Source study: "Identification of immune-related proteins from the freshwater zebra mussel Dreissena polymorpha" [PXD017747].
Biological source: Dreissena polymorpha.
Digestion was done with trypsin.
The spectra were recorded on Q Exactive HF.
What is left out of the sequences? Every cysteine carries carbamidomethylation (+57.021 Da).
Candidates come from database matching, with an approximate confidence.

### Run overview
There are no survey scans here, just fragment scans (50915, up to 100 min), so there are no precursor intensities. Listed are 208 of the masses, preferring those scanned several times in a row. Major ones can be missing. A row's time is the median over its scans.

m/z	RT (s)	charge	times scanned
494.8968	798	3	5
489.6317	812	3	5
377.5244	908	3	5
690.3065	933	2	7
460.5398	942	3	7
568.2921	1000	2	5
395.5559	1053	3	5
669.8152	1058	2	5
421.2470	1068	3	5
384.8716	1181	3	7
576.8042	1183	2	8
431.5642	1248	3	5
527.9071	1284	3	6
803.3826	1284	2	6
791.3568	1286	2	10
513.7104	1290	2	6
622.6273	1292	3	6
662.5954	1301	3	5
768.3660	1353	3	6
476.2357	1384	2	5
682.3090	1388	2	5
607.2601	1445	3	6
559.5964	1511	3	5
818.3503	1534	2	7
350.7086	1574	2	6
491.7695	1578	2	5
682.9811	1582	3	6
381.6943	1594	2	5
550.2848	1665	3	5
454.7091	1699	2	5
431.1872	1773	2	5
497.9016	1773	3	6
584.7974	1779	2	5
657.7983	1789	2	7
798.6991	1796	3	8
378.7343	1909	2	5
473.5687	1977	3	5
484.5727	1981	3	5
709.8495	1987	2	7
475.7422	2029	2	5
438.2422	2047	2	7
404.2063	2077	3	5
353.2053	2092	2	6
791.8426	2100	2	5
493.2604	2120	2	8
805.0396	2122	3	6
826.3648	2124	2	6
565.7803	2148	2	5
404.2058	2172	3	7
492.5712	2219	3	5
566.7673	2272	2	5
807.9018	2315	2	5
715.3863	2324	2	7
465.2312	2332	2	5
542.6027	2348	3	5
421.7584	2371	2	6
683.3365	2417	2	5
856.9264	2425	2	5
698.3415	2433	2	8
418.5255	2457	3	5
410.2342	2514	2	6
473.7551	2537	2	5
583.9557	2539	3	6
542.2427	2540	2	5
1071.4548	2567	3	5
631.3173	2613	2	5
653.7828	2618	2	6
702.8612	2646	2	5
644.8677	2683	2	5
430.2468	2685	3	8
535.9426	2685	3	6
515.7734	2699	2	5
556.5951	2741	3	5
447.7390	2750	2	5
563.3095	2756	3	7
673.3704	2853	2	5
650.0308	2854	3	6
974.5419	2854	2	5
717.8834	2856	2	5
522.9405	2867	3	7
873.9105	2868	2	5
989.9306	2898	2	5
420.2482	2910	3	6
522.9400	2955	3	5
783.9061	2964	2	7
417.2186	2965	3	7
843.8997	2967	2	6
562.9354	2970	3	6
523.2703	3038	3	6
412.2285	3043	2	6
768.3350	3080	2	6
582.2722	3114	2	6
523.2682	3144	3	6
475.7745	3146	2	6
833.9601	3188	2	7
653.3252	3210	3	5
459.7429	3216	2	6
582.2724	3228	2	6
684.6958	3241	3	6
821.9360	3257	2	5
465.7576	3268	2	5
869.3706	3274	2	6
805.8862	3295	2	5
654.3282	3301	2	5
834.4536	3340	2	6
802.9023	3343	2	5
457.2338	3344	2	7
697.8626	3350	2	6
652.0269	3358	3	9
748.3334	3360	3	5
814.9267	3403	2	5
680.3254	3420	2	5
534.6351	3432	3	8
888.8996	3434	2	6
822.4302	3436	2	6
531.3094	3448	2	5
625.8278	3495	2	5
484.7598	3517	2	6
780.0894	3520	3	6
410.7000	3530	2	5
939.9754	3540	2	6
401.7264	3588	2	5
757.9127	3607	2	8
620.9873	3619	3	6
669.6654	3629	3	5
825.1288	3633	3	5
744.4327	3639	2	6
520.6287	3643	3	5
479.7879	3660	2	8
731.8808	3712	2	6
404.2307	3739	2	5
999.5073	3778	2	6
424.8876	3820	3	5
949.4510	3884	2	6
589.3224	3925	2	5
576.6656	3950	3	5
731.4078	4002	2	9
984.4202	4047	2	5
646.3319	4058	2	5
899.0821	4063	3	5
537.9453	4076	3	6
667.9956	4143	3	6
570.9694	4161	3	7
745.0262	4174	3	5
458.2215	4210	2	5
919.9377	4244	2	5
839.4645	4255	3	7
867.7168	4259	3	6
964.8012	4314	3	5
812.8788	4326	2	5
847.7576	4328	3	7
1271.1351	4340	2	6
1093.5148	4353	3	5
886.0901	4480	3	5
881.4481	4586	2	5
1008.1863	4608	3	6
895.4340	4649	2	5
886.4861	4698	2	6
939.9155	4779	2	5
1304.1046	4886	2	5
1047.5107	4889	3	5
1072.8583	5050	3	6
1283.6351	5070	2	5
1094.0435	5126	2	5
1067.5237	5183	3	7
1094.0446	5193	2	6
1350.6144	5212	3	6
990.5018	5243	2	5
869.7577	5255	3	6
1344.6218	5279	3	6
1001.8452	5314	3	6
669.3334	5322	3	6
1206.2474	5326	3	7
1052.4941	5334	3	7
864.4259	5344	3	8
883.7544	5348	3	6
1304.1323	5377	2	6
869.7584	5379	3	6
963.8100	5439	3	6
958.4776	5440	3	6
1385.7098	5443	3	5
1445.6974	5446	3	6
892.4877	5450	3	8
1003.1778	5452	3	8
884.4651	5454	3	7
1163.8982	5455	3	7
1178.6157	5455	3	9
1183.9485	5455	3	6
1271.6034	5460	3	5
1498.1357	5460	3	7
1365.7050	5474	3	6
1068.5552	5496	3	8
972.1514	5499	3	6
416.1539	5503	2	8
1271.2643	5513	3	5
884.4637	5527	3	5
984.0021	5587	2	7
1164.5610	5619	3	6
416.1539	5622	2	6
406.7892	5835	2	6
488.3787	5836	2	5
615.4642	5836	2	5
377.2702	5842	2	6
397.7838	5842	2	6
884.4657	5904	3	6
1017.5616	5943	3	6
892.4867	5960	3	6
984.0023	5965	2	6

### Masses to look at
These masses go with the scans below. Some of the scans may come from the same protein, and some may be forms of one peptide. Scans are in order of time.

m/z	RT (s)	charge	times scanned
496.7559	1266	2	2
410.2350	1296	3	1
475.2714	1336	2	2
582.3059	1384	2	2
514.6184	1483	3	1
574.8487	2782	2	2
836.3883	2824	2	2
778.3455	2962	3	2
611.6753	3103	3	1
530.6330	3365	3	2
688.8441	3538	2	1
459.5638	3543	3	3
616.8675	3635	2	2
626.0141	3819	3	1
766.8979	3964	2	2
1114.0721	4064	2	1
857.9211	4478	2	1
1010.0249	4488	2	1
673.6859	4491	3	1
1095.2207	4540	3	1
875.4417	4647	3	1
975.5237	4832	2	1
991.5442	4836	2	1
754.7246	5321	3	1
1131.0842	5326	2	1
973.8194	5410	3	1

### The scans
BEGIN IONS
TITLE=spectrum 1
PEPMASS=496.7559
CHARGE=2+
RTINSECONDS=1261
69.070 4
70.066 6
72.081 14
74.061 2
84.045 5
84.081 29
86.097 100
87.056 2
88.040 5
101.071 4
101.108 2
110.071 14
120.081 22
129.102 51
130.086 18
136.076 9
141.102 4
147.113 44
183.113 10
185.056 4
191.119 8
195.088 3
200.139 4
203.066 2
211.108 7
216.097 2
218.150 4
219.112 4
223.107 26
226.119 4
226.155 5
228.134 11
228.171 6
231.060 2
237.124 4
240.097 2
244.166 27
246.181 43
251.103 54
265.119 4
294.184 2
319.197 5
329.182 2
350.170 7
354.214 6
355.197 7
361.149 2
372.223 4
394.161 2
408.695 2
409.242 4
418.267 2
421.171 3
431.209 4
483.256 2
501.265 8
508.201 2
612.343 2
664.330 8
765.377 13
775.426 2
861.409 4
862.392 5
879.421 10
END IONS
Interpretation: INTYEQPK (prob. 0.99)
Protein: FAS1 domain-containing protein (DPMN_084567, A0A9D3YET0)
Annotation:
147.113 → y1
244.166 → y2
372.223 → y3
501.265 → y4
664.330 → y5
765.377 → y6
879.421 → y7
228.134 → b2
329.182 → b3
129.102 → y1-18
130.086 → y1-17
226.155 → y2-18
354.214 → y3-18
355.197 → y3-17
483.256 → y4-18
861.409 → y7-18
862.392 → y7-17
431.209 → y7-18^2
211.108 → b2-17
200.139 → a2
216.097 → int(NT)
226.119 → int(QP)
237.124 → int(TY-28)
265.119 → int(TY)
394.161 → int(TYE)
421.171 → int(YEQ)
508.201 → int(NTYE)
70.066 → Imm-P
74.061 → Imm-T
84.045 → Imm-E-18
84.081 → Imm-K-17
86.097 → Imm-L/I
87.056 → Imm-N
101.071 → Imm-Q
101.108 → Imm-K
136.076 → Imm-Y

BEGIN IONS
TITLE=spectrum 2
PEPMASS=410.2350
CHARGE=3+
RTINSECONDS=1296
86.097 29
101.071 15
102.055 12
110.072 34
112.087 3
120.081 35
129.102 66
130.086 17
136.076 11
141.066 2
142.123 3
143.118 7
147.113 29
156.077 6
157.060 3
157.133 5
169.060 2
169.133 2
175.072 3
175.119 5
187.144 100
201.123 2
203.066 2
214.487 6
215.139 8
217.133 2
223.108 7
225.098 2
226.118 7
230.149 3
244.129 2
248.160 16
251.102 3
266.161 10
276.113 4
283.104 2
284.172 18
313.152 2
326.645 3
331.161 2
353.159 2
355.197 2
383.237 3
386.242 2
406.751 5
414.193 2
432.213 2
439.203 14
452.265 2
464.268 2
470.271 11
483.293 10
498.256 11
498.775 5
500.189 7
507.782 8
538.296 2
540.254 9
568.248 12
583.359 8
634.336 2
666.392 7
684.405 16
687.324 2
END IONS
Interpretation: TLSDKTLSVHK (prob. 0.99)
Protein: FAS1 domain-containing protein (DPMN_084567, A0A9D3YET0)
Annotation:
147.113 → y1
284.172 → y2
383.237 → y3
470.271 → y4
583.359 → y5
684.405 → y6
406.751 → y7^2
464.268 → y8^2
507.782 → y9^2
215.139 → b2
129.102 → y1-18
130.086 → y1-17
266.161 → y2-18
452.265 → y4-18
666.392 → y6-18
498.775 → y9-18^2
187.144 → a2
175.072 → int(SD-28)
201.123 → int(LS)
203.066 → int(SD)
230.149 → int(KT)
244.129 → int(DK)
313.152 → int(SDK-18)
331.161 → int(SDK)
86.097 → Imm-L/I
110.072 → Imm-H

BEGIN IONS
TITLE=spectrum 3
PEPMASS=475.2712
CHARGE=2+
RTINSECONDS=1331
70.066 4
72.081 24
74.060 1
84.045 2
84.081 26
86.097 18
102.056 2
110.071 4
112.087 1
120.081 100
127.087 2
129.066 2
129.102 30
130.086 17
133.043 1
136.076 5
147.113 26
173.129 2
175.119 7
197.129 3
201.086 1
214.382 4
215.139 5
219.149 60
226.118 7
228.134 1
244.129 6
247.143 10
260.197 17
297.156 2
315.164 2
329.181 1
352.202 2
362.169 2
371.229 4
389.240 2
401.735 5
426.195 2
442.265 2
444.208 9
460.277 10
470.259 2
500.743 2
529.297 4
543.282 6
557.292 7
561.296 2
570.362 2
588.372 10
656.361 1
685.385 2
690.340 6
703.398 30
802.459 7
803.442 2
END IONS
Interpretation: FVDKAEIK (prob. 0.99)
Protein: FAS1 domain-containing protein (DPMN_084567, A0A9D3YET0)
Annotation:
147.113 → y1
260.197 → y2
389.240 → y3
460.277 → y4
588.372 → y5
703.398 → y6
352.202 → y6^2
802.459 → y7
401.735 → y7^2
247.143 → b2
362.169 → b3
561.296 → b5
690.340 → b6
803.442 → b7
129.102 → y1-18
130.086 → y1-17
371.229 → y3-18
442.265 → y4-18
570.362 → y5-18
685.385 → y6-18
543.282 → b5-18
219.149 → a2
201.086 → int(AE)
244.129 → int(DK)
315.164 → int(DKA)
329.181 → int(KAE)
444.208 → int(DKAE)
72.081 → Imm-V
84.045 → Imm-E-18
84.081 → Imm-K-17
86.097 → Imm-L/I
102.056 → Imm-E
120.081 → Imm-F

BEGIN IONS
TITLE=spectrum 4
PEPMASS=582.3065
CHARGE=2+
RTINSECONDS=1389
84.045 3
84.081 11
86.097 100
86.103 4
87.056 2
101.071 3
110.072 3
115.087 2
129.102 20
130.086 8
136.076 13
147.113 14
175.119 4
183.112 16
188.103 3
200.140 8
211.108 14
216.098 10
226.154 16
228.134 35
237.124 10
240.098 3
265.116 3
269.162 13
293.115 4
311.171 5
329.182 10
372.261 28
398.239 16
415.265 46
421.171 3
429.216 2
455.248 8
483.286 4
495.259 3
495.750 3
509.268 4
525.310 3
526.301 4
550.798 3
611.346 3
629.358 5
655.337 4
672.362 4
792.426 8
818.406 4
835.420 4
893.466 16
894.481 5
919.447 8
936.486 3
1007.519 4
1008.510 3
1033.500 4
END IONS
Compared with scan 1, this peptide measures about 171.10 Da heavier. Recurring here: that scan's b2, b3 and y1. Shifted by that mass: scan 1's y2 to 415.265 (y3 here), y4 to 672.362 (y5 here), y5 to 835.420 (y6 here), y6 to 936.486 (y7 here).
Interpretation: INTYEQPK[+43.0058]K (prob. 0.90)
Protein: FAS1 domain-containing protein (DPMN_084567, A0A9D3YET0)
Annotation:
147.113 → y1
415.265 → y3
672.362 → y5
835.420 → y6
936.486 → y7
228.134 → b2
329.182 → b3
129.102 → y1-18
130.086 → y1-17
398.239 → y3-17
525.310 → y4-18
526.301 → y4-17
655.337 → y5-17
818.406 → y6-17
919.447 → y7-17
1033.500 → y8-17
211.108 → b2-17
311.171 → b3-18
200.140 → a2
188.103 → int(NT-28)
216.098 → int(NT)
237.124 → int(TY-28)
265.116 → int(TY)
269.162 → int(PK[+43.0058])
293.115 → int(YE)
421.171 → int(YEQ)
84.045 → Imm-E-18
84.081 → Imm-K-17
86.097 → Imm-L/I
87.056 → Imm-N
101.071 → Imm-Q
136.076 → Imm-Y

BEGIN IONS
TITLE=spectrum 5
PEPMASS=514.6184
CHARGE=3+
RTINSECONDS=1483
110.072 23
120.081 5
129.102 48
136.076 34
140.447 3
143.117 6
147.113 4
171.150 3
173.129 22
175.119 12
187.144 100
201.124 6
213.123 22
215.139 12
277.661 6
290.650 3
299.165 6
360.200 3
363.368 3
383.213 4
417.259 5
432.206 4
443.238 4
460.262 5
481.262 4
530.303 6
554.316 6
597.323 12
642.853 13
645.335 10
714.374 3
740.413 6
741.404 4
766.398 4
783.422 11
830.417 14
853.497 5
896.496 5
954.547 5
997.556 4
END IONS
Relative to scan 2, the neutral mass is about 313.15 Da heavier. Shared peaks include that scan's b2. Shifted by that mass: scan 2's y1 to 460.262 (y3 here), y2 to 597.323 (y4 here), y4 to 783.422 (y6 here), y5 to 896.496 (y7 here), y6 to 997.556 (y8 here).
Interpretation: TLSDKTLSVHK[+43.0058]NR (prob. 0.75) / [+43.0058]-TLSDKTLSVHKNR (prob. 0.10)
Positional isomers that this scan does not fully resolve.
Protein: FAS1 domain-containing protein (DPMN_084567, A0A9D3YET0)
Annotation for the leading candidate:
175.119 → y1
460.262 → y3
597.323 → y4
299.165 → y4^2
783.422 → y6
896.496 → y7
997.556 → y8
215.139 → b2
443.238 → y3-17
290.650 → y4-17^2
766.398 → y6-17
383.213 → y6-18^2
554.316 → y9-18^2
741.404 → b7-18
187.144 → a2
173.129 → int(LS-28)
201.124 → int(LS)
432.206 → int(SDKT)
110.072 → Imm-H

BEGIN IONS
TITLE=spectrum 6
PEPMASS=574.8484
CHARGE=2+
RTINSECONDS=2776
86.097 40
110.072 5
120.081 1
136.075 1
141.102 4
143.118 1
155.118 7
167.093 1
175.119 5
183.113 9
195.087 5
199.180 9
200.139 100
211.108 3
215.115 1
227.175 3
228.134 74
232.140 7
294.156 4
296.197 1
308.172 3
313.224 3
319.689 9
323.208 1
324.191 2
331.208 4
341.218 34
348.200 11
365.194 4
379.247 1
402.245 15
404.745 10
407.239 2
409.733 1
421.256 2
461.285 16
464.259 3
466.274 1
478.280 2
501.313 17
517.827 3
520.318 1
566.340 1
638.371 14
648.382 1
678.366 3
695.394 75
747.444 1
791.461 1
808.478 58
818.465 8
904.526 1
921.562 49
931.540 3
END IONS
Interpretation: NILLGHVAVGR (prob. 0.99)
Protein: FAS1 domain-containing protein (DPMN_084567, A0A9D3YET0)
Annotation:
175.119 → y1
232.140 → y2
331.208 → y3
402.245 → y4
501.313 → y5
638.371 → y6
319.689 → y6^2
695.394 → y7
348.200 → y7^2
808.478 → y8
404.745 → y8^2
921.562 → y9
461.285 → y9^2
517.827 → y10^2
228.134 → b2
341.218 → b3
648.382 → b6
747.444 → b7
215.115 → y2-17
678.366 → y7-17
904.526 → y9-17
211.108 → b2-17
323.208 → b3-18
324.191 → b3-17
200.139 → a2
313.224 → a3
566.340 → prec-17^2
167.093 → int(GH-28)
195.087 → int(GH)
199.180 → int(IL-28)
227.175 → int(IL)
294.156 → int(GHV)
308.172 → int(LGH)
365.194 → int(GHVA)
407.239 → int(LGHV)
421.256 → int(LLGH)
86.097 → Imm-L/I
110.072 → Imm-H

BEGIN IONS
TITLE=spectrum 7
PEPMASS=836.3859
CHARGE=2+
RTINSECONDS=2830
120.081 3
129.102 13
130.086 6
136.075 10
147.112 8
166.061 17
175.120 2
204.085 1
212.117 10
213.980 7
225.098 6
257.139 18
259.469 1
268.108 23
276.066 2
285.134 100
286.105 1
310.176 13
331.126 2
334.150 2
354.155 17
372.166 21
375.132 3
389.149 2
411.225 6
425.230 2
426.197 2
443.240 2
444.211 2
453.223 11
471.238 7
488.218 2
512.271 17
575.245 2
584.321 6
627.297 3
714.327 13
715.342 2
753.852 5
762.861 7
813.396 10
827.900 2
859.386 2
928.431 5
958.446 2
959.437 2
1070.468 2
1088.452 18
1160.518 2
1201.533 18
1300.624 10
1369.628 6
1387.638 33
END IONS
Interpretation: FHSVICDVSDTTYK (prob. 0.99)
Protein: FAS1 domain-containing protein (DPMN_084567, A0A9D3YET0)
Annotation:
147.112 → y1
310.176 → y2
411.225 → y3
512.271 → y4
627.297 → y5
714.327 → y6
813.396 → y7
928.431 → y8
1088.452 → y9
1201.533 → y10
1300.624 → y11
1387.638 → y12
762.861 → y13^2
285.134 → b2
372.166 → b3
471.238 → b4
584.321 → b5
859.386 → b7
958.446 → b8
1160.518 → b10
129.102 → y1-18
130.086 → y1-17
1369.628 → y12-18
753.852 → y13-18^2
354.155 → b3-18
453.223 → b4-18
257.139 → a2
443.240 → a4
225.098 → int(HS)
276.066 → int(CD)
375.132 → int(CDV)
389.149 → int(ICD)
488.218 → int(VICD)
120.081 → Imm-F
136.075 → Imm-Y

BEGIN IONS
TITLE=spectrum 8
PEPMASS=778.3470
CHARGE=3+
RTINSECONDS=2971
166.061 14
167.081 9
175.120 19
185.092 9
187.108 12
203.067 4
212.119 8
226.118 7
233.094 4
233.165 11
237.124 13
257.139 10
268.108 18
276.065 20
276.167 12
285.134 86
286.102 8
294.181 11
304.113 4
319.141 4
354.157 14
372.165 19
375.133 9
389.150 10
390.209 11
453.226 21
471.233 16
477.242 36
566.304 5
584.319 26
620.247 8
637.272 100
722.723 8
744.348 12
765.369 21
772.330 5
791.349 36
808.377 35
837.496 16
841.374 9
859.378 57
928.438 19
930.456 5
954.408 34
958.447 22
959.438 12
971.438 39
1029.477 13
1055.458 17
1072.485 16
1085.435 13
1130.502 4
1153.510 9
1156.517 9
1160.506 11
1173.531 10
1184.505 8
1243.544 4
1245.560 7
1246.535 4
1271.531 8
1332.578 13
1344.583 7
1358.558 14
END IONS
Compared with scan 7, the neutral mass is about 661.26 Da heavier. Shared peaks include scan 7's b2, b3, b4, b5, b7, b8 and b10. Moved by the same mass: scan 7's y1 to 808.377 (y6 here), y2 to 971.438 (y7 here), y3 to 1072.485 (y8 here), y4 to 1173.531 (y9 here).
Interpretation: FHSVICDVSDTTYK[+43.0058]CSNTR (prob. 0.90)
Protein: FAS1 domain-containing protein (DPMN_084567, A0A9D3YET0)
Annotation:
175.120 → y1
276.167 → y2
390.209 → y3
477.242 → y4
637.272 → y5
319.141 → y5^2
808.377 → y6
971.438 → y7
1072.485 → y8
1173.531 → y9
285.134 → b2
372.165 → b3
471.233 → b4
584.319 → b5
744.348 → b6
859.378 → b7
958.447 → b8
1160.506 → b10
620.247 → y5-17
791.349 → y6-17
954.408 → y7-17
1055.458 → y8-17
1156.517 → y9-17
1271.531 → y10-17
1358.558 → y11-17
354.157 → b3-18
453.226 → b4-18
566.304 → b5-18
841.374 → b7-18
1243.544 → b11-18
1344.583 → b12-18
257.139 → a2
930.456 → a8
187.108 → int(SV)
203.067 → int(SD)
276.065 → int(CD)
286.102 → int(SDT-18)
304.113 → int(SDT)
375.133 → int(CDV)
389.150 → int(ICD)

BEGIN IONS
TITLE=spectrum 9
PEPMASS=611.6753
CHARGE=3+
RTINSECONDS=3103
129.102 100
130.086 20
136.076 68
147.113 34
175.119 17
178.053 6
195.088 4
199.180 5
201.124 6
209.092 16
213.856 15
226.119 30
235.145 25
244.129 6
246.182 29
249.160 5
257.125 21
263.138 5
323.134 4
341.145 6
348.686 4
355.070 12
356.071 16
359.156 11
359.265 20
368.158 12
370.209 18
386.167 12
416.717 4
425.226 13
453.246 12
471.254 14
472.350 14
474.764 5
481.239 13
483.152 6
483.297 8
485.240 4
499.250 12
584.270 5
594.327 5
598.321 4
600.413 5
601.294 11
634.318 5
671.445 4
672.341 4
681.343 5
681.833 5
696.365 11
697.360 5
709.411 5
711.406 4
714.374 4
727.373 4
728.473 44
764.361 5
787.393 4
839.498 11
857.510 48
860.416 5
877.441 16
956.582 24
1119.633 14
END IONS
Interpretation: DKDNKLYVEGAQIIVK (prob. 0.99)
Protein: FAS1 domain-containing protein (DPMN_084567, A0A9D3YET0)
Annotation:
147.113 → y1
246.182 → y2
359.265 → y3
472.350 → y4
600.413 → y5
671.445 → y6
728.473 → y7
857.510 → y8
956.582 → y9
1119.633 → y10
244.129 → b2
359.156 → b3
601.294 → b5
714.374 → b6
877.441 → b7
681.343 → b12^2
129.102 → y1-18
130.086 → y1-17
839.498 → y8-18
226.119 → b2-18
341.145 → b3-18
584.270 → b5-17
696.365 → b6-18
348.686 → b6-18^2
860.416 → b7-17
235.145 → int(YV-28)
257.125 → int(GAQ)
263.138 → int(YV)
370.209 → int(GAQI)
386.167 → int(EGAQ)
471.254 → int(DNKL)
136.076 → Imm-Y

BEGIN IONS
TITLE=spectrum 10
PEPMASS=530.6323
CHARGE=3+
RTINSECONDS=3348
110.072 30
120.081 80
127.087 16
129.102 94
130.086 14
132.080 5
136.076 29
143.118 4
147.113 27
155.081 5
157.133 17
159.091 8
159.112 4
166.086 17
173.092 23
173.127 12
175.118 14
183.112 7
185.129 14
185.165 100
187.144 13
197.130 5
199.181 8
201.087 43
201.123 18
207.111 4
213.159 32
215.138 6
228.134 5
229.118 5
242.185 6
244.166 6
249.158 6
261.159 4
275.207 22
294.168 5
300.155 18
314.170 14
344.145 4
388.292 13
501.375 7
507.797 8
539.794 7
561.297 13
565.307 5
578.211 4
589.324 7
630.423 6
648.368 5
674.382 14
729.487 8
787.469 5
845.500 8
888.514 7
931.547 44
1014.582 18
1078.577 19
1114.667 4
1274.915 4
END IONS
Interpretation: VLAEVM[+15.9949]SDVELLKK (prob. 0.99)
Protein: FAS1 domain-containing protein (DPMN_084567, A0A9D3YET0)
Annotation:
147.113 → y1
275.207 → y2
388.292 → y3
501.375 → y4
630.423 → y5
729.487 → y6
931.547 → y8
1078.577 → y9
539.794 → y9^2
589.324 → y10^2
213.159 → b2
129.102 → y1-18
130.086 → y1-17
1014.582 → y9-64
507.797 → y9-64^2
185.165 → a2
300.155 → int(AEV)
314.170 → int(LAE)
344.145 → int(DVE)

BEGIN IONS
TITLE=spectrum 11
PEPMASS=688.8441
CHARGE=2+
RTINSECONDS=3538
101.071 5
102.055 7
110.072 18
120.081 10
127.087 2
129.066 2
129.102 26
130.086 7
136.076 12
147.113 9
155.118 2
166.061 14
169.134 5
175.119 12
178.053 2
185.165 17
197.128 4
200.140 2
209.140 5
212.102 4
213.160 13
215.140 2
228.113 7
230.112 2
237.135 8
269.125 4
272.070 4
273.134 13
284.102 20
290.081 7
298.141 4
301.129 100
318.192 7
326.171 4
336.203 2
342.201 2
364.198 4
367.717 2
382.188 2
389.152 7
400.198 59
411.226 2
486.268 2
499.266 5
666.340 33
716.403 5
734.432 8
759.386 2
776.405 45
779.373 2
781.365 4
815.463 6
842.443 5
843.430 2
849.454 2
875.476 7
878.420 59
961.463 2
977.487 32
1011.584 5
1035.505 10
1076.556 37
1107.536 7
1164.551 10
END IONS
Interpretation: YHVVPDLFACR (prob. 0.99)
Protein: FAS1 domain-containing protein (DPMN_084567, A0A9D3YET0)
Annotation:
175.119 → y1
666.340 → y5
781.365 → y6
878.420 → y7
977.487 → y8
1076.556 → y9
301.129 → b2
400.198 → b3
499.266 → b4
382.188 → b3-18
273.134 → a2
169.134 → int(VP-28)
197.128 → int(VP)
209.140 → int(HV-28)
237.135 → int(HV)
326.171 → int(PDL)
336.203 → int(HVV)
411.226 → int(VVPD)
110.072 → Imm-H
120.081 → Imm-F
136.076 → Imm-Y
Likely interfering peptide: KAGTQIENIEEDFRNGLK (3+), giving y1 147.113, b2 200.140, b5 486.268, y6 734.432, y7 849.454, y9 1107.536

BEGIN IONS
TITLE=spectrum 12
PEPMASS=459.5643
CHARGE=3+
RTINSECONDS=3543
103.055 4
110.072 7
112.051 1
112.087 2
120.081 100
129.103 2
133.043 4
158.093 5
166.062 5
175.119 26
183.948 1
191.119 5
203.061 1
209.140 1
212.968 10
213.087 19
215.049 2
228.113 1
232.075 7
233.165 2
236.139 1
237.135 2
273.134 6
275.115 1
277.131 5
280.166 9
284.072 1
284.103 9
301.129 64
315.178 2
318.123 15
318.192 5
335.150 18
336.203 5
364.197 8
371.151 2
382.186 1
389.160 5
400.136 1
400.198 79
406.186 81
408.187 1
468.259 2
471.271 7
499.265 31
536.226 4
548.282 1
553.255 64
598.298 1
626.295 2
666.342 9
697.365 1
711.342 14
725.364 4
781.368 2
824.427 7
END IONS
The same neutral mass as scan 11, in a different charge state and at about the same time. Shared peaks include scan 11's b2, b3, b4, y1, y5 and y6.
Interpretation: YHVVPDLFACR (prob. 0.99)
Protein: FAS1 domain-containing protein (DPMN_084567, A0A9D3YET0)
Annotation:
175.119 → y1
335.150 → y2
406.186 → y3
553.255 → y4
277.131 → y4^2
666.342 → y5
781.368 → y6
301.129 → b2
400.198 → b3
499.265 → b4
711.342 → b6
824.427 → b7
158.093 → y1-17
318.123 → y2-17
389.160 → y3-17
536.226 → y4-17
598.298 → y10-18^2
382.186 → b3-18
273.134 → a2
471.271 → a4
209.140 → int(HV-28)
213.087 → int(PD)
232.075 → int(AC)
237.135 → int(HV)
336.203 → int(HVV)
110.072 → Imm-H
112.087 → Imm-R-17
120.081 → Imm-F
133.043 → Imm-C(cam)

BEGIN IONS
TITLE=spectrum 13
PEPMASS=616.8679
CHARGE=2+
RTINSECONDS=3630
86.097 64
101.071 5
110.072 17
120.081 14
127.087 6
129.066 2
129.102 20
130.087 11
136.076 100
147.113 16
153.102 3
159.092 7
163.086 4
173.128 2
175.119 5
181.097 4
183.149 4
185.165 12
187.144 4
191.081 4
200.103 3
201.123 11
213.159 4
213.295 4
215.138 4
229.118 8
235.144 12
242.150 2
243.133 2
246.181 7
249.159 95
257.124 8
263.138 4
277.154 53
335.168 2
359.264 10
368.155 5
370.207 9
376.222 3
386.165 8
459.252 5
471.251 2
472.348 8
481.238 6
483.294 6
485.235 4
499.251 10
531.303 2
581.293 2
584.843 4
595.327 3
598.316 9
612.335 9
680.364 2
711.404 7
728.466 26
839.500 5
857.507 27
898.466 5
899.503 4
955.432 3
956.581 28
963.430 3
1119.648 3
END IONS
Against scan 9, the neutral mass is about 600.28 Da lighter. The peaks in common include that scan's y1, y2, y3, y4, y7, y8, y9 and y10. Moved by the same mass: that scan's b7 to 277.154 (b2 here).
Interpretation: LYVEGAQIIVK (prob. 0.99)
Protein: FAS1 domain-containing protein (DPMN_084567, A0A9D3YET0)
Annotation:
147.113 → y1
246.181 → y2
359.264 → y3
472.348 → y4
728.466 → y7
857.507 → y8
956.581 → y9
1119.648 → y10
277.154 → b2
376.222 → b3
129.102 → y1-18
130.087 → y1-17
839.500 → y8-18
249.159 → a2
129.066 → int(GA)
185.165 → int(IV-28)
200.103 → int(AQ)
201.123 → int(VE-28)
213.159 → int(IV)
229.118 → int(VE)
235.144 → int(YV-28)
242.150 → int(QI)
257.124 → int(GAQ)
263.138 → int(YV)
370.207 → int(GAQI)
386.165 → int(EGAQ)
86.097 → Imm-L/I
101.071 → Imm-Q
136.076 → Imm-Y

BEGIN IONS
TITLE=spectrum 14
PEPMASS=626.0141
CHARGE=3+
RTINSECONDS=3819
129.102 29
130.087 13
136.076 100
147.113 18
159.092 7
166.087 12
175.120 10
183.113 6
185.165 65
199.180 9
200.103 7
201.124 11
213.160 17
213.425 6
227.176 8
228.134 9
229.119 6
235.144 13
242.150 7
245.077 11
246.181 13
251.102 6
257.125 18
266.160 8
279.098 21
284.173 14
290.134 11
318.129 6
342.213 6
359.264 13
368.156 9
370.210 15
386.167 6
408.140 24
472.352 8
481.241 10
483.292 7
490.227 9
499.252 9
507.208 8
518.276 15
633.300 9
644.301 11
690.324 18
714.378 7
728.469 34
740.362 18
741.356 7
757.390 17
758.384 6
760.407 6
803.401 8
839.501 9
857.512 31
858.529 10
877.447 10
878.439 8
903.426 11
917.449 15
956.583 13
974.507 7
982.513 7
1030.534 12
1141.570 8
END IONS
Compared with scan 9, this peptide measures about 43.02 Da heavier. Shared peaks include that scan's y1, y2, y3, y4, y7, y8 and y9. Moved by the same mass: that scan's b5 to 644.301, b6 to 757.390.
Interpretation: DKDNK[+43.0058]LYVEGAQIIVK (prob. 0.55) / DK[+43.0058]DNKLYVEGAQIIVK (prob. 0.30)
Positional isomers that this scan does not fully resolve.
Protein: FAS1 domain-containing protein (DPMN_084567, A0A9D3YET0)
Annotation for the leading candidate:
147.113 → y1
246.181 → y2
359.264 → y3
472.352 → y4
728.469 → y7
857.512 → y8
956.583 → y9
644.301 → b5
757.390 → b6
129.102 → y1-18
130.087 → y1-17
839.501 → y8-18
740.362 → b6-17
903.426 → b7-17
257.125 → int(GAQ)
370.210 → int(GAQI)
386.167 → int(EGAQ)
136.076 → Imm-Y

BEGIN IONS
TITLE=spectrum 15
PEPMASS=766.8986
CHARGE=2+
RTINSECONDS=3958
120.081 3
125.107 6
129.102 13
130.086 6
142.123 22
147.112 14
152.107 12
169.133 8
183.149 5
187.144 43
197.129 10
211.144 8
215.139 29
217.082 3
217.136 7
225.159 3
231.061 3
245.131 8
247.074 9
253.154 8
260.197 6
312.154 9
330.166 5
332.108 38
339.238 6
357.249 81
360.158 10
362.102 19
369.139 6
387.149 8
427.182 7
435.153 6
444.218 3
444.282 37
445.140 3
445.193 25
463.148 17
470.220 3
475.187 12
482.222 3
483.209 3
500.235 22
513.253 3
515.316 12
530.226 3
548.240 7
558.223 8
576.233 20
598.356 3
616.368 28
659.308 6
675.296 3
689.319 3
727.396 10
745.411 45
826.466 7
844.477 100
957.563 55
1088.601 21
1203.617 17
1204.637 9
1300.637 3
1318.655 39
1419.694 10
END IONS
Interpretation: LTDDMIVETASPLK (prob. 0.99)
Protein: FAS1 domain-containing protein (DPMN_084567, A0A9D3YET0)
Annotation:
147.112 → y1
260.197 → y2
357.249 → y3
444.282 → y4
515.316 → y5
616.368 → y6
745.411 → y7
844.477 → y8
957.563 → y9
1088.601 → y10
1203.617 → y11
1318.655 → y12
1419.694 → y13
215.139 → b2
330.166 → b3
445.193 → b4
576.233 → b5
689.319 → b6
129.102 → y1-18
130.086 → y1-17
339.238 → y3-18
598.356 → y6-18
727.396 → y7-18
826.466 → y8-18
1300.637 → y12-18
197.129 → b2-18
312.154 → b3-18
427.182 → b4-18
558.223 → b5-18
187.144 → a2
548.240 → a5
183.149 → int(PL-28)
211.144 → int(PL)
217.082 → int(TD)
217.136 → int(MI-28)
231.061 → int(DD)
245.131 → int(MI)
247.074 → int(DM)
332.108 → int(TDD)
360.158 → int(DMI)
362.102 → int(DDM)
463.148 → int(TDDM)
475.187 → int(DDMI)

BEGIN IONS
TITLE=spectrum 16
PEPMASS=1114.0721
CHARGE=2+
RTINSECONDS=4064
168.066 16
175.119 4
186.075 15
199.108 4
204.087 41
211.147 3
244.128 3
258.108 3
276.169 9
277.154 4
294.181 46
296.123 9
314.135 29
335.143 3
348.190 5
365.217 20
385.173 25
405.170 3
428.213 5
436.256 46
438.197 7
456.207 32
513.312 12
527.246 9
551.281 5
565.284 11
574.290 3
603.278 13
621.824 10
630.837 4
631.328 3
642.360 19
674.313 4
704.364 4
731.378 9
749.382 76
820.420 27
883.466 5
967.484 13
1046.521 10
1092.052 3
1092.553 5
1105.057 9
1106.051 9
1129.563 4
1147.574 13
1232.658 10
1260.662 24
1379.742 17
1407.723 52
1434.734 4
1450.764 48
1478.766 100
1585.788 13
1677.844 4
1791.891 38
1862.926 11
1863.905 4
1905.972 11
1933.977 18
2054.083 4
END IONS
Interpretation: AATLREPGSYTLFAPTDAAFK (prob. 0.99)
Protein: FAS1 domain-containing protein (DPMN_084567, A0A9D3YET0)
Annotation:
294.181 → y2
365.217 → y3
436.256 → y4
551.281 → y5
749.382 → y7
820.420 → y8
967.484 → y9
1585.788 → y15
244.128 → b3
513.312 → b5
642.360 → b6
883.466 → b9
1046.521 → b10
1147.574 → b11
574.290 → b11^2
1260.662 → b12
630.837 → b12^2
1407.723 → b13
704.364 → b13^2
1478.766 → b14
1791.891 → b17
1862.926 → b18
1933.977 → b19
276.169 → y2-18
277.154 → y2-17
348.190 → y3-17
731.378 → y7-18
1129.563 → b11-18
565.284 → b11-18^2
621.824 → b12-18^2
1232.658 → a12
1450.764 → a14
1905.972 → a19
1105.057 → prec-18^2
199.108 → int(PT)
258.108 → int(DAA)
296.123 → int(PTD-18)
314.135 → int(PTD)
385.173 → int(APTD)
456.207 → int(PTDAA)
603.278 → int(PTDAAF)

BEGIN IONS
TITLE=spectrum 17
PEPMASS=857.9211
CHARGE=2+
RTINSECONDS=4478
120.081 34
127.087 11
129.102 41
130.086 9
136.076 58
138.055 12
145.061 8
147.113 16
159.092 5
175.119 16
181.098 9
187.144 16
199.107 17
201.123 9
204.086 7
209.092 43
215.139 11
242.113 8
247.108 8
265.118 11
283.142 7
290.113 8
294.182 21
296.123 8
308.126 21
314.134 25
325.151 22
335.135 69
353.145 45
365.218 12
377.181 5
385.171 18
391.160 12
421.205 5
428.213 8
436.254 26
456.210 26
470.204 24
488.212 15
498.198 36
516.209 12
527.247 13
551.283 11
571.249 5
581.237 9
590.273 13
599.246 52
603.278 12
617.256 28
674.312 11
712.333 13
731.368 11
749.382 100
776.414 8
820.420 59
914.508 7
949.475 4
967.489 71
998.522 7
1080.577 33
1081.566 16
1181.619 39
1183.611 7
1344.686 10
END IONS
Against scan 16, this peptide measures about 512.30 Da lighter. The peaks in common include scan 16's y2, y3, y4, y5, y7, y8 and y9.
Interpretation: EPGSYTLFAPTDAAFK (prob. 0.95)
Protein: FAS1 domain-containing protein (DPMN_084567, A0A9D3YET0)
Annotation:
147.113 → y1
294.182 → y2
365.218 → y3
436.254 → y4
551.283 → y5
749.382 → y7
820.420 → y8
967.489 → y9
1080.577 → y10
1181.619 → y11
1344.686 → y12
129.102 → y1-18
130.086 → y1-17
731.368 → y7-18
949.475 → y9-18
209.092 → b2-18
353.145 → b4-18
516.209 → b5-18
617.256 → b6-18
199.107 → a2
145.061 → int(GS)
187.144 → int(TL-28)
215.139 → int(TL)
242.113 → int(PGS)
247.108 → int(YT-18)
265.118 → int(YT)
290.113 → int(GSY-18)
296.123 → int(PTD-18)
308.126 → int(GSY)
314.134 → int(PTD)
385.171 → int(APTD)
456.210 → int(PTDAA)
603.278 → int(PTDAAF)
120.081 → Imm-F
136.076 → Imm-Y

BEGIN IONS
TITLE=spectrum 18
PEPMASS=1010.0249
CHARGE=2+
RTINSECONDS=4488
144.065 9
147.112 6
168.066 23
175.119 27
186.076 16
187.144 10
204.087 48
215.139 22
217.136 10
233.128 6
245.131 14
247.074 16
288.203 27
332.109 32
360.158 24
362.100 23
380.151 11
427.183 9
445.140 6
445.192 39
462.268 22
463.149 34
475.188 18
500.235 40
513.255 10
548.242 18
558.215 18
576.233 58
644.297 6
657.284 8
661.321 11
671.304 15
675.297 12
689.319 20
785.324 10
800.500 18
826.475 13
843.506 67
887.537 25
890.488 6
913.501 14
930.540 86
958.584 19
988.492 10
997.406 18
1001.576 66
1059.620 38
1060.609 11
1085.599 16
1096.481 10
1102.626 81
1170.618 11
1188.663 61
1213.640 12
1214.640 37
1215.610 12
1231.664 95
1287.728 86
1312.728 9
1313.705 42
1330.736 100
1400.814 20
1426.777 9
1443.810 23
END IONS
Against scan 15, the neutral mass is about 486.25 Da heavier. Shared peaks include scan 15's b2, b4, b5 and b6. Moved by the same mass: that scan's y3 to 843.506 (y7 here), y4 to 930.540 (y8 here), y5 to 1001.576 (y9 here), y6 to 1102.626 (y10 here), y7 to 1231.664 (y11 here).
Interpretation: LTDDMIVETASPLK[+43.0058]SSIR (prob. 0.90)
Protein: FAS1 domain-containing protein (DPMN_084567, A0A9D3YET0)
Annotation:
175.119 → y1
288.203 → y2
462.268 → y4
843.506 → y7
930.540 → y8
1001.576 → y9
1102.626 → y10
1231.664 → y11
1330.736 → y12
1443.810 → y13
215.139 → b2
445.192 → b4
576.233 → b5
689.319 → b6
826.475 → y7-17
1085.599 → y10-17
1214.640 → y11-17
1312.728 → y12-18
1313.705 → y12-17
1426.777 → y13-17
427.183 → b4-18
671.304 → b6-18
187.144 → a2
548.242 → a5
661.321 → a6
217.136 → int(MI-28)
245.131 → int(MI)
247.074 → int(DM)
332.109 → int(TDD)
360.158 → int(DMI)
362.100 → int(DDM)
463.149 → int(TDDM)
475.188 → int(DDMI)

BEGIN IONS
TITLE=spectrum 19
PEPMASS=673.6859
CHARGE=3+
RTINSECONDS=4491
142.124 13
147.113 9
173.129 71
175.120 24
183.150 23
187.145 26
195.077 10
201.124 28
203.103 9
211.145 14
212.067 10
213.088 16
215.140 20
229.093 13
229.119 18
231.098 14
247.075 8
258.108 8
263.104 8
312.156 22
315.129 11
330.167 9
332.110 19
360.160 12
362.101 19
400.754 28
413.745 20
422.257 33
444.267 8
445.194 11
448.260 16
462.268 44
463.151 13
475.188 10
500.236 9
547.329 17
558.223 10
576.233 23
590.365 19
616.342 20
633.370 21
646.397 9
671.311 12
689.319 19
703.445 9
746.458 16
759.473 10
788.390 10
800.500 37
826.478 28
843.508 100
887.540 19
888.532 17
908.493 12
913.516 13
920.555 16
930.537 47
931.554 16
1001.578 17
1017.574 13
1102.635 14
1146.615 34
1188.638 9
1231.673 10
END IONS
Same neutral mass as scan 18, at another charge and at about the same time. Shared peaks include that scan's b6, y1, y4, y7, y8, y9, y10 and y11.
Interpretation: LTDDMIVETASPLK[+43.0058]SSIR (prob. 0.90)
Protein: FAS1 domain-containing protein (DPMN_084567, A0A9D3YET0)
Annotation:
175.120 → y1
462.268 → y4
633.370 → y5
746.458 → y6
843.508 → y7
422.257 → y7^2
930.537 → y8
1001.578 → y9
1102.635 → y10
1231.673 → y11
616.342 → y11^2
215.140 → b2
330.167 → b3
445.194 → b4
576.233 → b5
689.319 → b6
788.390 → b7
826.478 → y7-17
413.745 → y7-17^2
913.516 → y8-17
312.156 → b3-18
558.223 → b5-18
671.311 → b6-18
187.145 → a2
173.129 → int(SI-28)
183.150 → int(PL-28)
201.124 → int(SI)
203.103 → int(ET-28)
211.145 → int(PL)
213.088 → int(ET-18)
229.119 → int(VE)
231.098 → int(ET)
247.075 → int(DM)
332.110 → int(TDD)
360.160 → int(DMI)
362.101 → int(DDM)
463.151 → int(TDDM)
475.188 → int(DDMI)

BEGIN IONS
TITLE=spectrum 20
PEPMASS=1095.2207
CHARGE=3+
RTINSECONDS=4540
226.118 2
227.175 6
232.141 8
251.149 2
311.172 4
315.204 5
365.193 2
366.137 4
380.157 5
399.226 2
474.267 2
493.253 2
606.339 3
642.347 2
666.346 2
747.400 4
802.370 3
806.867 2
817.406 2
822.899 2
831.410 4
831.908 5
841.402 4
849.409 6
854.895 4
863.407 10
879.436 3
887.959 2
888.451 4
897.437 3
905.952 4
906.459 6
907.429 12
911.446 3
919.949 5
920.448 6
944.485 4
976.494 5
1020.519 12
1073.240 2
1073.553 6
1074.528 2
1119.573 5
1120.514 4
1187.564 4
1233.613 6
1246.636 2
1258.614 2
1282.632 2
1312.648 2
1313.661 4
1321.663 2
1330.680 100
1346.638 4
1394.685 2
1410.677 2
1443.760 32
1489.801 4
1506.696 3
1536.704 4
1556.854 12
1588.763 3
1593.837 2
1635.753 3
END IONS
Interpretation: LLGDDKCM[+15.9949]GNILQNHLLPNVICSSVIEGR at M+2 (prob. 0.99)
Protein: FAS1 domain-containing protein (DPMN_084567, A0A9D3YET0)
Annotation:
232.141 → y2
474.267 → y4
747.400 → y7
907.429 → y8
1020.519 → y9
1119.573 → y10
1233.613 → y11
1330.680 → y12
1443.760 → y13
1556.854 → y14
227.175 → b2
399.226 → b4
642.347 → b6
802.370 → b7
1346.638 → b12
1588.763 → b14
863.407 → b15^2
919.949 → b16^2
976.494 → b17^2
365.193 → y7-18^2
1312.648 → y12-18
1313.661 → y12-17
854.895 → b15-17^2
911.446 → b16-17^2
251.149 → int(HL)
311.172 → int(PNV)
493.253 → int(LQNH)
920.448 → b16^2 13C

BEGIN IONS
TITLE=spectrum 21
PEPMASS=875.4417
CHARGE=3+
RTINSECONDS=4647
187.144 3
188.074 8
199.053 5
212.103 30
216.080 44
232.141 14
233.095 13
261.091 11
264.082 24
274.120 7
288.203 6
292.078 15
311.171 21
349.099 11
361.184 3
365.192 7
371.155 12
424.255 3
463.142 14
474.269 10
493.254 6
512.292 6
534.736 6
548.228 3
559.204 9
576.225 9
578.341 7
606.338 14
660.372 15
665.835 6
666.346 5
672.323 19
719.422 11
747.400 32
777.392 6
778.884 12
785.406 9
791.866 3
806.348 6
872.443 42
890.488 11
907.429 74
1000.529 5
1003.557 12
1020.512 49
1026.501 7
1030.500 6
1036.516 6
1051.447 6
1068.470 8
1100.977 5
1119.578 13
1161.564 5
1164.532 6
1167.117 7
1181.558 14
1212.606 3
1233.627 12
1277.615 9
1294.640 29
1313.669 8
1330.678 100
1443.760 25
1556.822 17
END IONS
Interpretation: CMGNILQNHLLPNVICSSVIEGR (prob. 0.99)
Protein: FAS1 domain-containing protein (DPMN_084567, A0A9D3YET0)
Annotation:
232.141 → y2
361.184 → y3
474.269 → y4
660.372 → y6
747.400 → y7
907.429 → y8
1020.512 → y9
1119.578 → y10
1233.627 → y11
1330.678 → y12
665.835 → y12^2
1443.760 → y13
1556.822 → y14
1167.117 → y21^2
292.078 → b2
349.099 → b3
463.142 → b4
576.225 → b5
1068.470 → b9
534.736 → b9^2
1181.558 → b10
1294.640 → b11
1026.501 → b18^2
365.192 → y7-18^2
1313.669 → y12-17
559.204 → b5-17
1051.447 → b9-17
1164.532 → b10-17
1277.615 → b11-17
264.082 → a2
548.228 → a5
212.103 → int(PN)
274.120 → int(IC)
311.171 → int(PNV)
424.255 → int(LPNV)
493.254 → int(LQNH)

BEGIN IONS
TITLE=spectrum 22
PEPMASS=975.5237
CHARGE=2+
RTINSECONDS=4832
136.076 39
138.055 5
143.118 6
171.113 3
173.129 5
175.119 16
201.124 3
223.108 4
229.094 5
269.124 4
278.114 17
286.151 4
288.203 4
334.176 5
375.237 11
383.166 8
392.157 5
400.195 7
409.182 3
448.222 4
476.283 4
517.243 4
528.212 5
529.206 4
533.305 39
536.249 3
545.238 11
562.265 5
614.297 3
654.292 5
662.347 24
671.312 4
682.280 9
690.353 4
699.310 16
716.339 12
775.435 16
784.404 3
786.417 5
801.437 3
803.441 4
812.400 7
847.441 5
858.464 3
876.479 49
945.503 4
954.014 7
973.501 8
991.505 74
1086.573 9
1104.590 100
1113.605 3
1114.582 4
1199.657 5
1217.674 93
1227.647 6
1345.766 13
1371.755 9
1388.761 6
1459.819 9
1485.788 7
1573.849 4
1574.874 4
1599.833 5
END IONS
Interpretation: GLYNNK[+43.0058]LLDTLEGTSLR (prob. 0.90)
Protein: FAS1 domain-containing protein (DPMN_084567, A0A9D3YET0)
Annotation:
175.119 → y1
288.203 → y2
375.237 → y3
476.283 → y4
533.305 → y5
662.347 → y6
775.435 → y7
876.479 → y8
991.505 → y9
1104.590 → y10
1217.674 → y11
171.113 → b2
334.176 → b3
448.222 → b4
562.265 → b5
858.464 → y8-18
973.501 → y9-18
1086.573 → y10-18
1199.657 → y11-18
1371.755 → y12-17
1485.788 → y13-17
1599.833 → y14-17
545.238 → b5-17
716.339 → b6-17
143.118 → a2
173.129 → int(SL-28)
201.124 → int(SL)
229.094 → int(NN)
278.114 → int(YN)
286.151 → int(NK[+43.0058])
392.157 → int(YNN)
400.195 → int(NNK[+43.0058])
136.076 → Imm-Y

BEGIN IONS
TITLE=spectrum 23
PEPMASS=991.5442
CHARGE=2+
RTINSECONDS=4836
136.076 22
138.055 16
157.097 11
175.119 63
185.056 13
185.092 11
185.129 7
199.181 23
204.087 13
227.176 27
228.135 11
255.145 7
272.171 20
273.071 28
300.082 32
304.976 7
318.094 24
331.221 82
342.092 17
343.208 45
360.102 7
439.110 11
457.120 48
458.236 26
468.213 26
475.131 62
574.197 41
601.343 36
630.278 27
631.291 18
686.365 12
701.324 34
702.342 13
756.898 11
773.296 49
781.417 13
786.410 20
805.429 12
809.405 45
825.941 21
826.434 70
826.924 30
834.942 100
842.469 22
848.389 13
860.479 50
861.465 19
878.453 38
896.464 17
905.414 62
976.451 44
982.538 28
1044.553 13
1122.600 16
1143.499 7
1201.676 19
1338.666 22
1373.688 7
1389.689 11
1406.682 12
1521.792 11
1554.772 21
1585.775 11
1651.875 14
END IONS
Interpretation: LLSPPTGDLLDVLAMDRR (prob. 0.90)
Protein: FAS1 domain-containing protein (DPMN_084567, A0A9D3YET0)
Annotation:
175.119 → y1
331.221 → y2
860.479 → y7
1201.676 → y10
601.343 → y10^2
786.410 → y14^2
834.942 → y15^2
878.453 → y16^2
227.176 → b2
781.417 → b8
1122.600 → b11
1651.875 → b16
631.291 → y5-17
842.469 → y7-18
825.941 → y15-18^2
826.434 → y15-17^2
199.181 → a2
982.538 → prec-18^2
157.097 → int(SP-28)
185.092 → int(SP)
185.129 → int(LA)
468.213 → int(PPTGD)

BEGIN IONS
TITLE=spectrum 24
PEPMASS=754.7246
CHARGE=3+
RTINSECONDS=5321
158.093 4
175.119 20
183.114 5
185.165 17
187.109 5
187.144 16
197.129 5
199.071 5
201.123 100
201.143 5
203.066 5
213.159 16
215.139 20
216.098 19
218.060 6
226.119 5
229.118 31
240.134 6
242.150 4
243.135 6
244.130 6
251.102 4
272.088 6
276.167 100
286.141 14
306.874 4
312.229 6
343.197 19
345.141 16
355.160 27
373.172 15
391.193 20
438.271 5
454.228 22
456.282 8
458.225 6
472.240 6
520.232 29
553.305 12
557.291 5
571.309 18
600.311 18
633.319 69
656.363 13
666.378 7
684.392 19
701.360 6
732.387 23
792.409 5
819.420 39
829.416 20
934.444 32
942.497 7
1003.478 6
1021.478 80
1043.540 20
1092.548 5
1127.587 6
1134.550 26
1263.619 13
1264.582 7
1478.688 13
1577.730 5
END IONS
Interpretation: DIGSVVIVSQEISDSVIEDTR at M+1 (prob. 0.99)
Protein: FAS1 domain-containing protein (DPMN_084567, A0A9D3YET0)
Annotation:
175.119 → y1
276.167 → y2
391.193 → y3
520.232 → y4
633.319 → y5
732.387 → y6
819.420 → y7
934.444 → y8
1021.478 → y9
1134.550 → y10
1478.688 → y13
229.118 → b2
286.141 → b3
373.172 → b4
472.240 → b5
571.309 → b6
684.392 → b7
1127.587 → b11
158.093 → y1-17
1003.478 → y9-18
355.160 → b4-18
454.228 → b5-18
666.378 → b7-18
201.123 → a2
185.165 → int(VI-28)
187.109 → int(SV)
203.066 → int(SD)
213.159 → int(VI)
215.139 → int(EI-28)
216.098 → int(SQ)
226.119 → int(GSV-18)
243.135 → int(EI)
244.130 → int(GSV)
312.229 → int(VVI)
343.197 → int(GSVV)
345.141 → int(SQE)
458.225 → int(SQEI)

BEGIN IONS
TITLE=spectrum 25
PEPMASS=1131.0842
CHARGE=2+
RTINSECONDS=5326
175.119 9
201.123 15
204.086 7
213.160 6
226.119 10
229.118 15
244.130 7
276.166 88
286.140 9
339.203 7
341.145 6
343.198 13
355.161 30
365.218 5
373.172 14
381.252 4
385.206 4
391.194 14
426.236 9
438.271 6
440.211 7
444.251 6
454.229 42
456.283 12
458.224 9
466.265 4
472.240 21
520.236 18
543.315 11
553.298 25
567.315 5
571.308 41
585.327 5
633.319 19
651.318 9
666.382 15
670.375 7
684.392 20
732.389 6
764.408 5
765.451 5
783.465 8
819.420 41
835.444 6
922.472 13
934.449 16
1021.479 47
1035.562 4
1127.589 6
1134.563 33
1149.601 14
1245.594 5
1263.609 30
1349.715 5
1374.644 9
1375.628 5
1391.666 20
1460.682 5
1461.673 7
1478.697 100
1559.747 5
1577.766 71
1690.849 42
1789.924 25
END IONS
Interpretation: DIGSVVIVSQEISDSVIEDTR (prob. 0.99)
Protein: FAS1 domain-containing protein (DPMN_084567, A0A9D3YET0)
Annotation:
175.119 → y1
276.166 → y2
391.194 → y3
520.236 → y4
633.319 → y5
732.389 → y6
819.420 → y7
934.449 → y8
1021.479 → y9
1134.563 → y10
1263.609 → y11
1391.666 → y12
1478.697 → y13
1577.766 → y14
1690.849 → y15
1789.924 → y16
229.118 → b2
286.140 → b3
373.172 → b4
472.240 → b5
571.308 → b6
684.392 → b7
783.465 → b8
1127.589 → b11
1245.594 → y11-18
1374.644 → y12-17
1460.682 → y13-18
1461.673 → y13-17
1559.747 → y14-18
355.161 → b4-18
454.229 → b5-18
553.298 → b6-18
666.382 → b7-18
765.451 → b8-18
201.123 → a2
543.315 → a6
213.160 → int(VI)
226.119 → int(GSV-18)
244.130 → int(GSV)
343.198 → int(GSVV)
458.224 → int(SQEI)

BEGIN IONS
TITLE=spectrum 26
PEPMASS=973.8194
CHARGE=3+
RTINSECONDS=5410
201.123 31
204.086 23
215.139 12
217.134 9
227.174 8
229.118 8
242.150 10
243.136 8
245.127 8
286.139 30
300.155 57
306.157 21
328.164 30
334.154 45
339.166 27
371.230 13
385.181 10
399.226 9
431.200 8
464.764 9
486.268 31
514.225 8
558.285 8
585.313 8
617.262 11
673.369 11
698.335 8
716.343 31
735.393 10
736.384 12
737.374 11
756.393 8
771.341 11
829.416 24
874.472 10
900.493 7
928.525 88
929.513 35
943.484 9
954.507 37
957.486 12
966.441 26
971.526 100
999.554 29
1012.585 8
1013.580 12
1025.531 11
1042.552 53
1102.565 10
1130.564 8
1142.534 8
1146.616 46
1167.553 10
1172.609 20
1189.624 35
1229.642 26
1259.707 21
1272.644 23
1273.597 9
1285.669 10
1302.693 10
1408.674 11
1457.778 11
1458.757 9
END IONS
Interpretation: VADIADMLQEEGPFTLFAPTNEALK[+43.0058]R (prob. 0.40)
Protein: FAS1 domain-containing protein (DPMN_084567, A0A9D3YET0), if the peptide is right
Annotation:
874.472 → y7
971.526 → y8
486.268 → y8^2
1042.552 → y9
1189.624 → y10
1302.693 → y11
1102.565 → y19^2
286.139 → b3
399.226 → b4
829.416 → b8
957.486 → b9
756.393 → y6-17
954.507 → y8-17
1025.531 → y9-17
1172.609 → y10-17
1285.669 → y11-17
371.230 → a4
300.155 → int(ADI)

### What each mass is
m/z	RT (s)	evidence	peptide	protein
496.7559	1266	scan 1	INTYEQPK	FAS1 domain-containing protein (A0A9D3YET0)
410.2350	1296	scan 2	TLSDKTLSVHK	FAS1 domain-containing protein (A0A9D3YET0)
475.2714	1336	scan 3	FVDKAEIK	FAS1 domain-containing protein (A0A9D3YET0)
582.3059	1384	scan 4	INTYEQPK[+43.0058]K	FAS1 domain-containing protein (A0A9D3YET0)
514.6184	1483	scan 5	TLSDKTLSVHK[+43.0058]NR (site uncertain)	FAS1 domain-containing protein (A0A9D3YET0)
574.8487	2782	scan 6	NILLGHVAVGR	FAS1 domain-containing protein (A0A9D3YET0)
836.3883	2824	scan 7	FHSVICDVSDTTYK	FAS1 domain-containing protein (A0A9D3YET0)
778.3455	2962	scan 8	FHSVICDVSDTTYK[+43.0058]CSNTR	FAS1 domain-containing protein (A0A9D3YET0)
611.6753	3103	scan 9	DKDNKLYVEGAQIIVK	FAS1 domain-containing protein (A0A9D3YET0)
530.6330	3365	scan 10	VLAEVM[+15.9949]SDVELLKK	FAS1 domain-containing protein (A0A9D3YET0)
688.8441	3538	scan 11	YHVVPDLFACR	FAS1 domain-containing protein (A0A9D3YET0)
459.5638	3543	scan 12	YHVVPDLFACR	FAS1 domain-containing protein (A0A9D3YET0)
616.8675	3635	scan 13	LYVEGAQIIVK	FAS1 domain-containing protein (A0A9D3YET0)
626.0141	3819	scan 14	DKDNK[+43.0058]LYVEGAQIIVK (site uncertain)	FAS1 domain-containing protein (A0A9D3YET0)
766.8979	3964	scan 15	LTDDMIVETASPLK	FAS1 domain-containing protein (A0A9D3YET0)
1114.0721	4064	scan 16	AATLREPGSYTLFAPTDAAFK	FAS1 domain-containing protein (A0A9D3YET0)
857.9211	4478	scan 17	EPGSYTLFAPTDAAFK	FAS1 domain-containing protein (A0A9D3YET0)
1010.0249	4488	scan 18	LTDDMIVETASPLK[+43.0058]SSIR	FAS1 domain-containing protein (A0A9D3YET0)
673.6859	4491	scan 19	LTDDMIVETASPLK[+43.0058]SSIR	FAS1 domain-containing protein (A0A9D3YET0)
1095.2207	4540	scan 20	LLGDDKCM[+15.9949]GNILQNHLLPNVICSSVIEGR at M+2	FAS1 domain-containing protein (A0A9D3YET0)
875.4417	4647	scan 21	CMGNILQNHLLPNVICSSVIEGR	FAS1 domain-containing protein (A0A9D3YET0)
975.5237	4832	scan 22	GLYNNK[+43.0058]LLDTLEGTSLR	FAS1 domain-containing protein (A0A9D3YET0)
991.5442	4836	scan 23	LLSPPTGDLLDVLAMDRR	FAS1 domain-containing protein (A0A9D3YET0)
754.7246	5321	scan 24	DIGSVVIVSQEISDSVIEDTR at M+1	FAS1 domain-containing protein (A0A9D3YET0)
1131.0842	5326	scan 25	DIGSVVIVSQEISDSVIEDTR	FAS1 domain-containing protein (A0A9D3YET0)
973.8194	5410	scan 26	VADIADMLQEEGPFTLFAPTNEALK[+43.0058]R (only a guess)	FAS1 domain-containing protein (A0A9D3YET0), if the peptide is right

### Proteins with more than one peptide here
- Scans 1, 2, 3, 4, 5, 6, 7, 8, 9, 10, 11, 12, 13, 14, 15, 16, 17, 18, 19, 20, 21, 22, 23, 24 and 25: 21 peptides of FAS1 domain-containing protein (DPMN_084567, A0A9D3YET0). These scans cover residues 149-167, 266-297, 303-329, 387-407, 416-444, 460-475, 547-560, 564-591, 631-648, 730-742 and 747-754 of its 794 residues. Scan 26 may belong here too.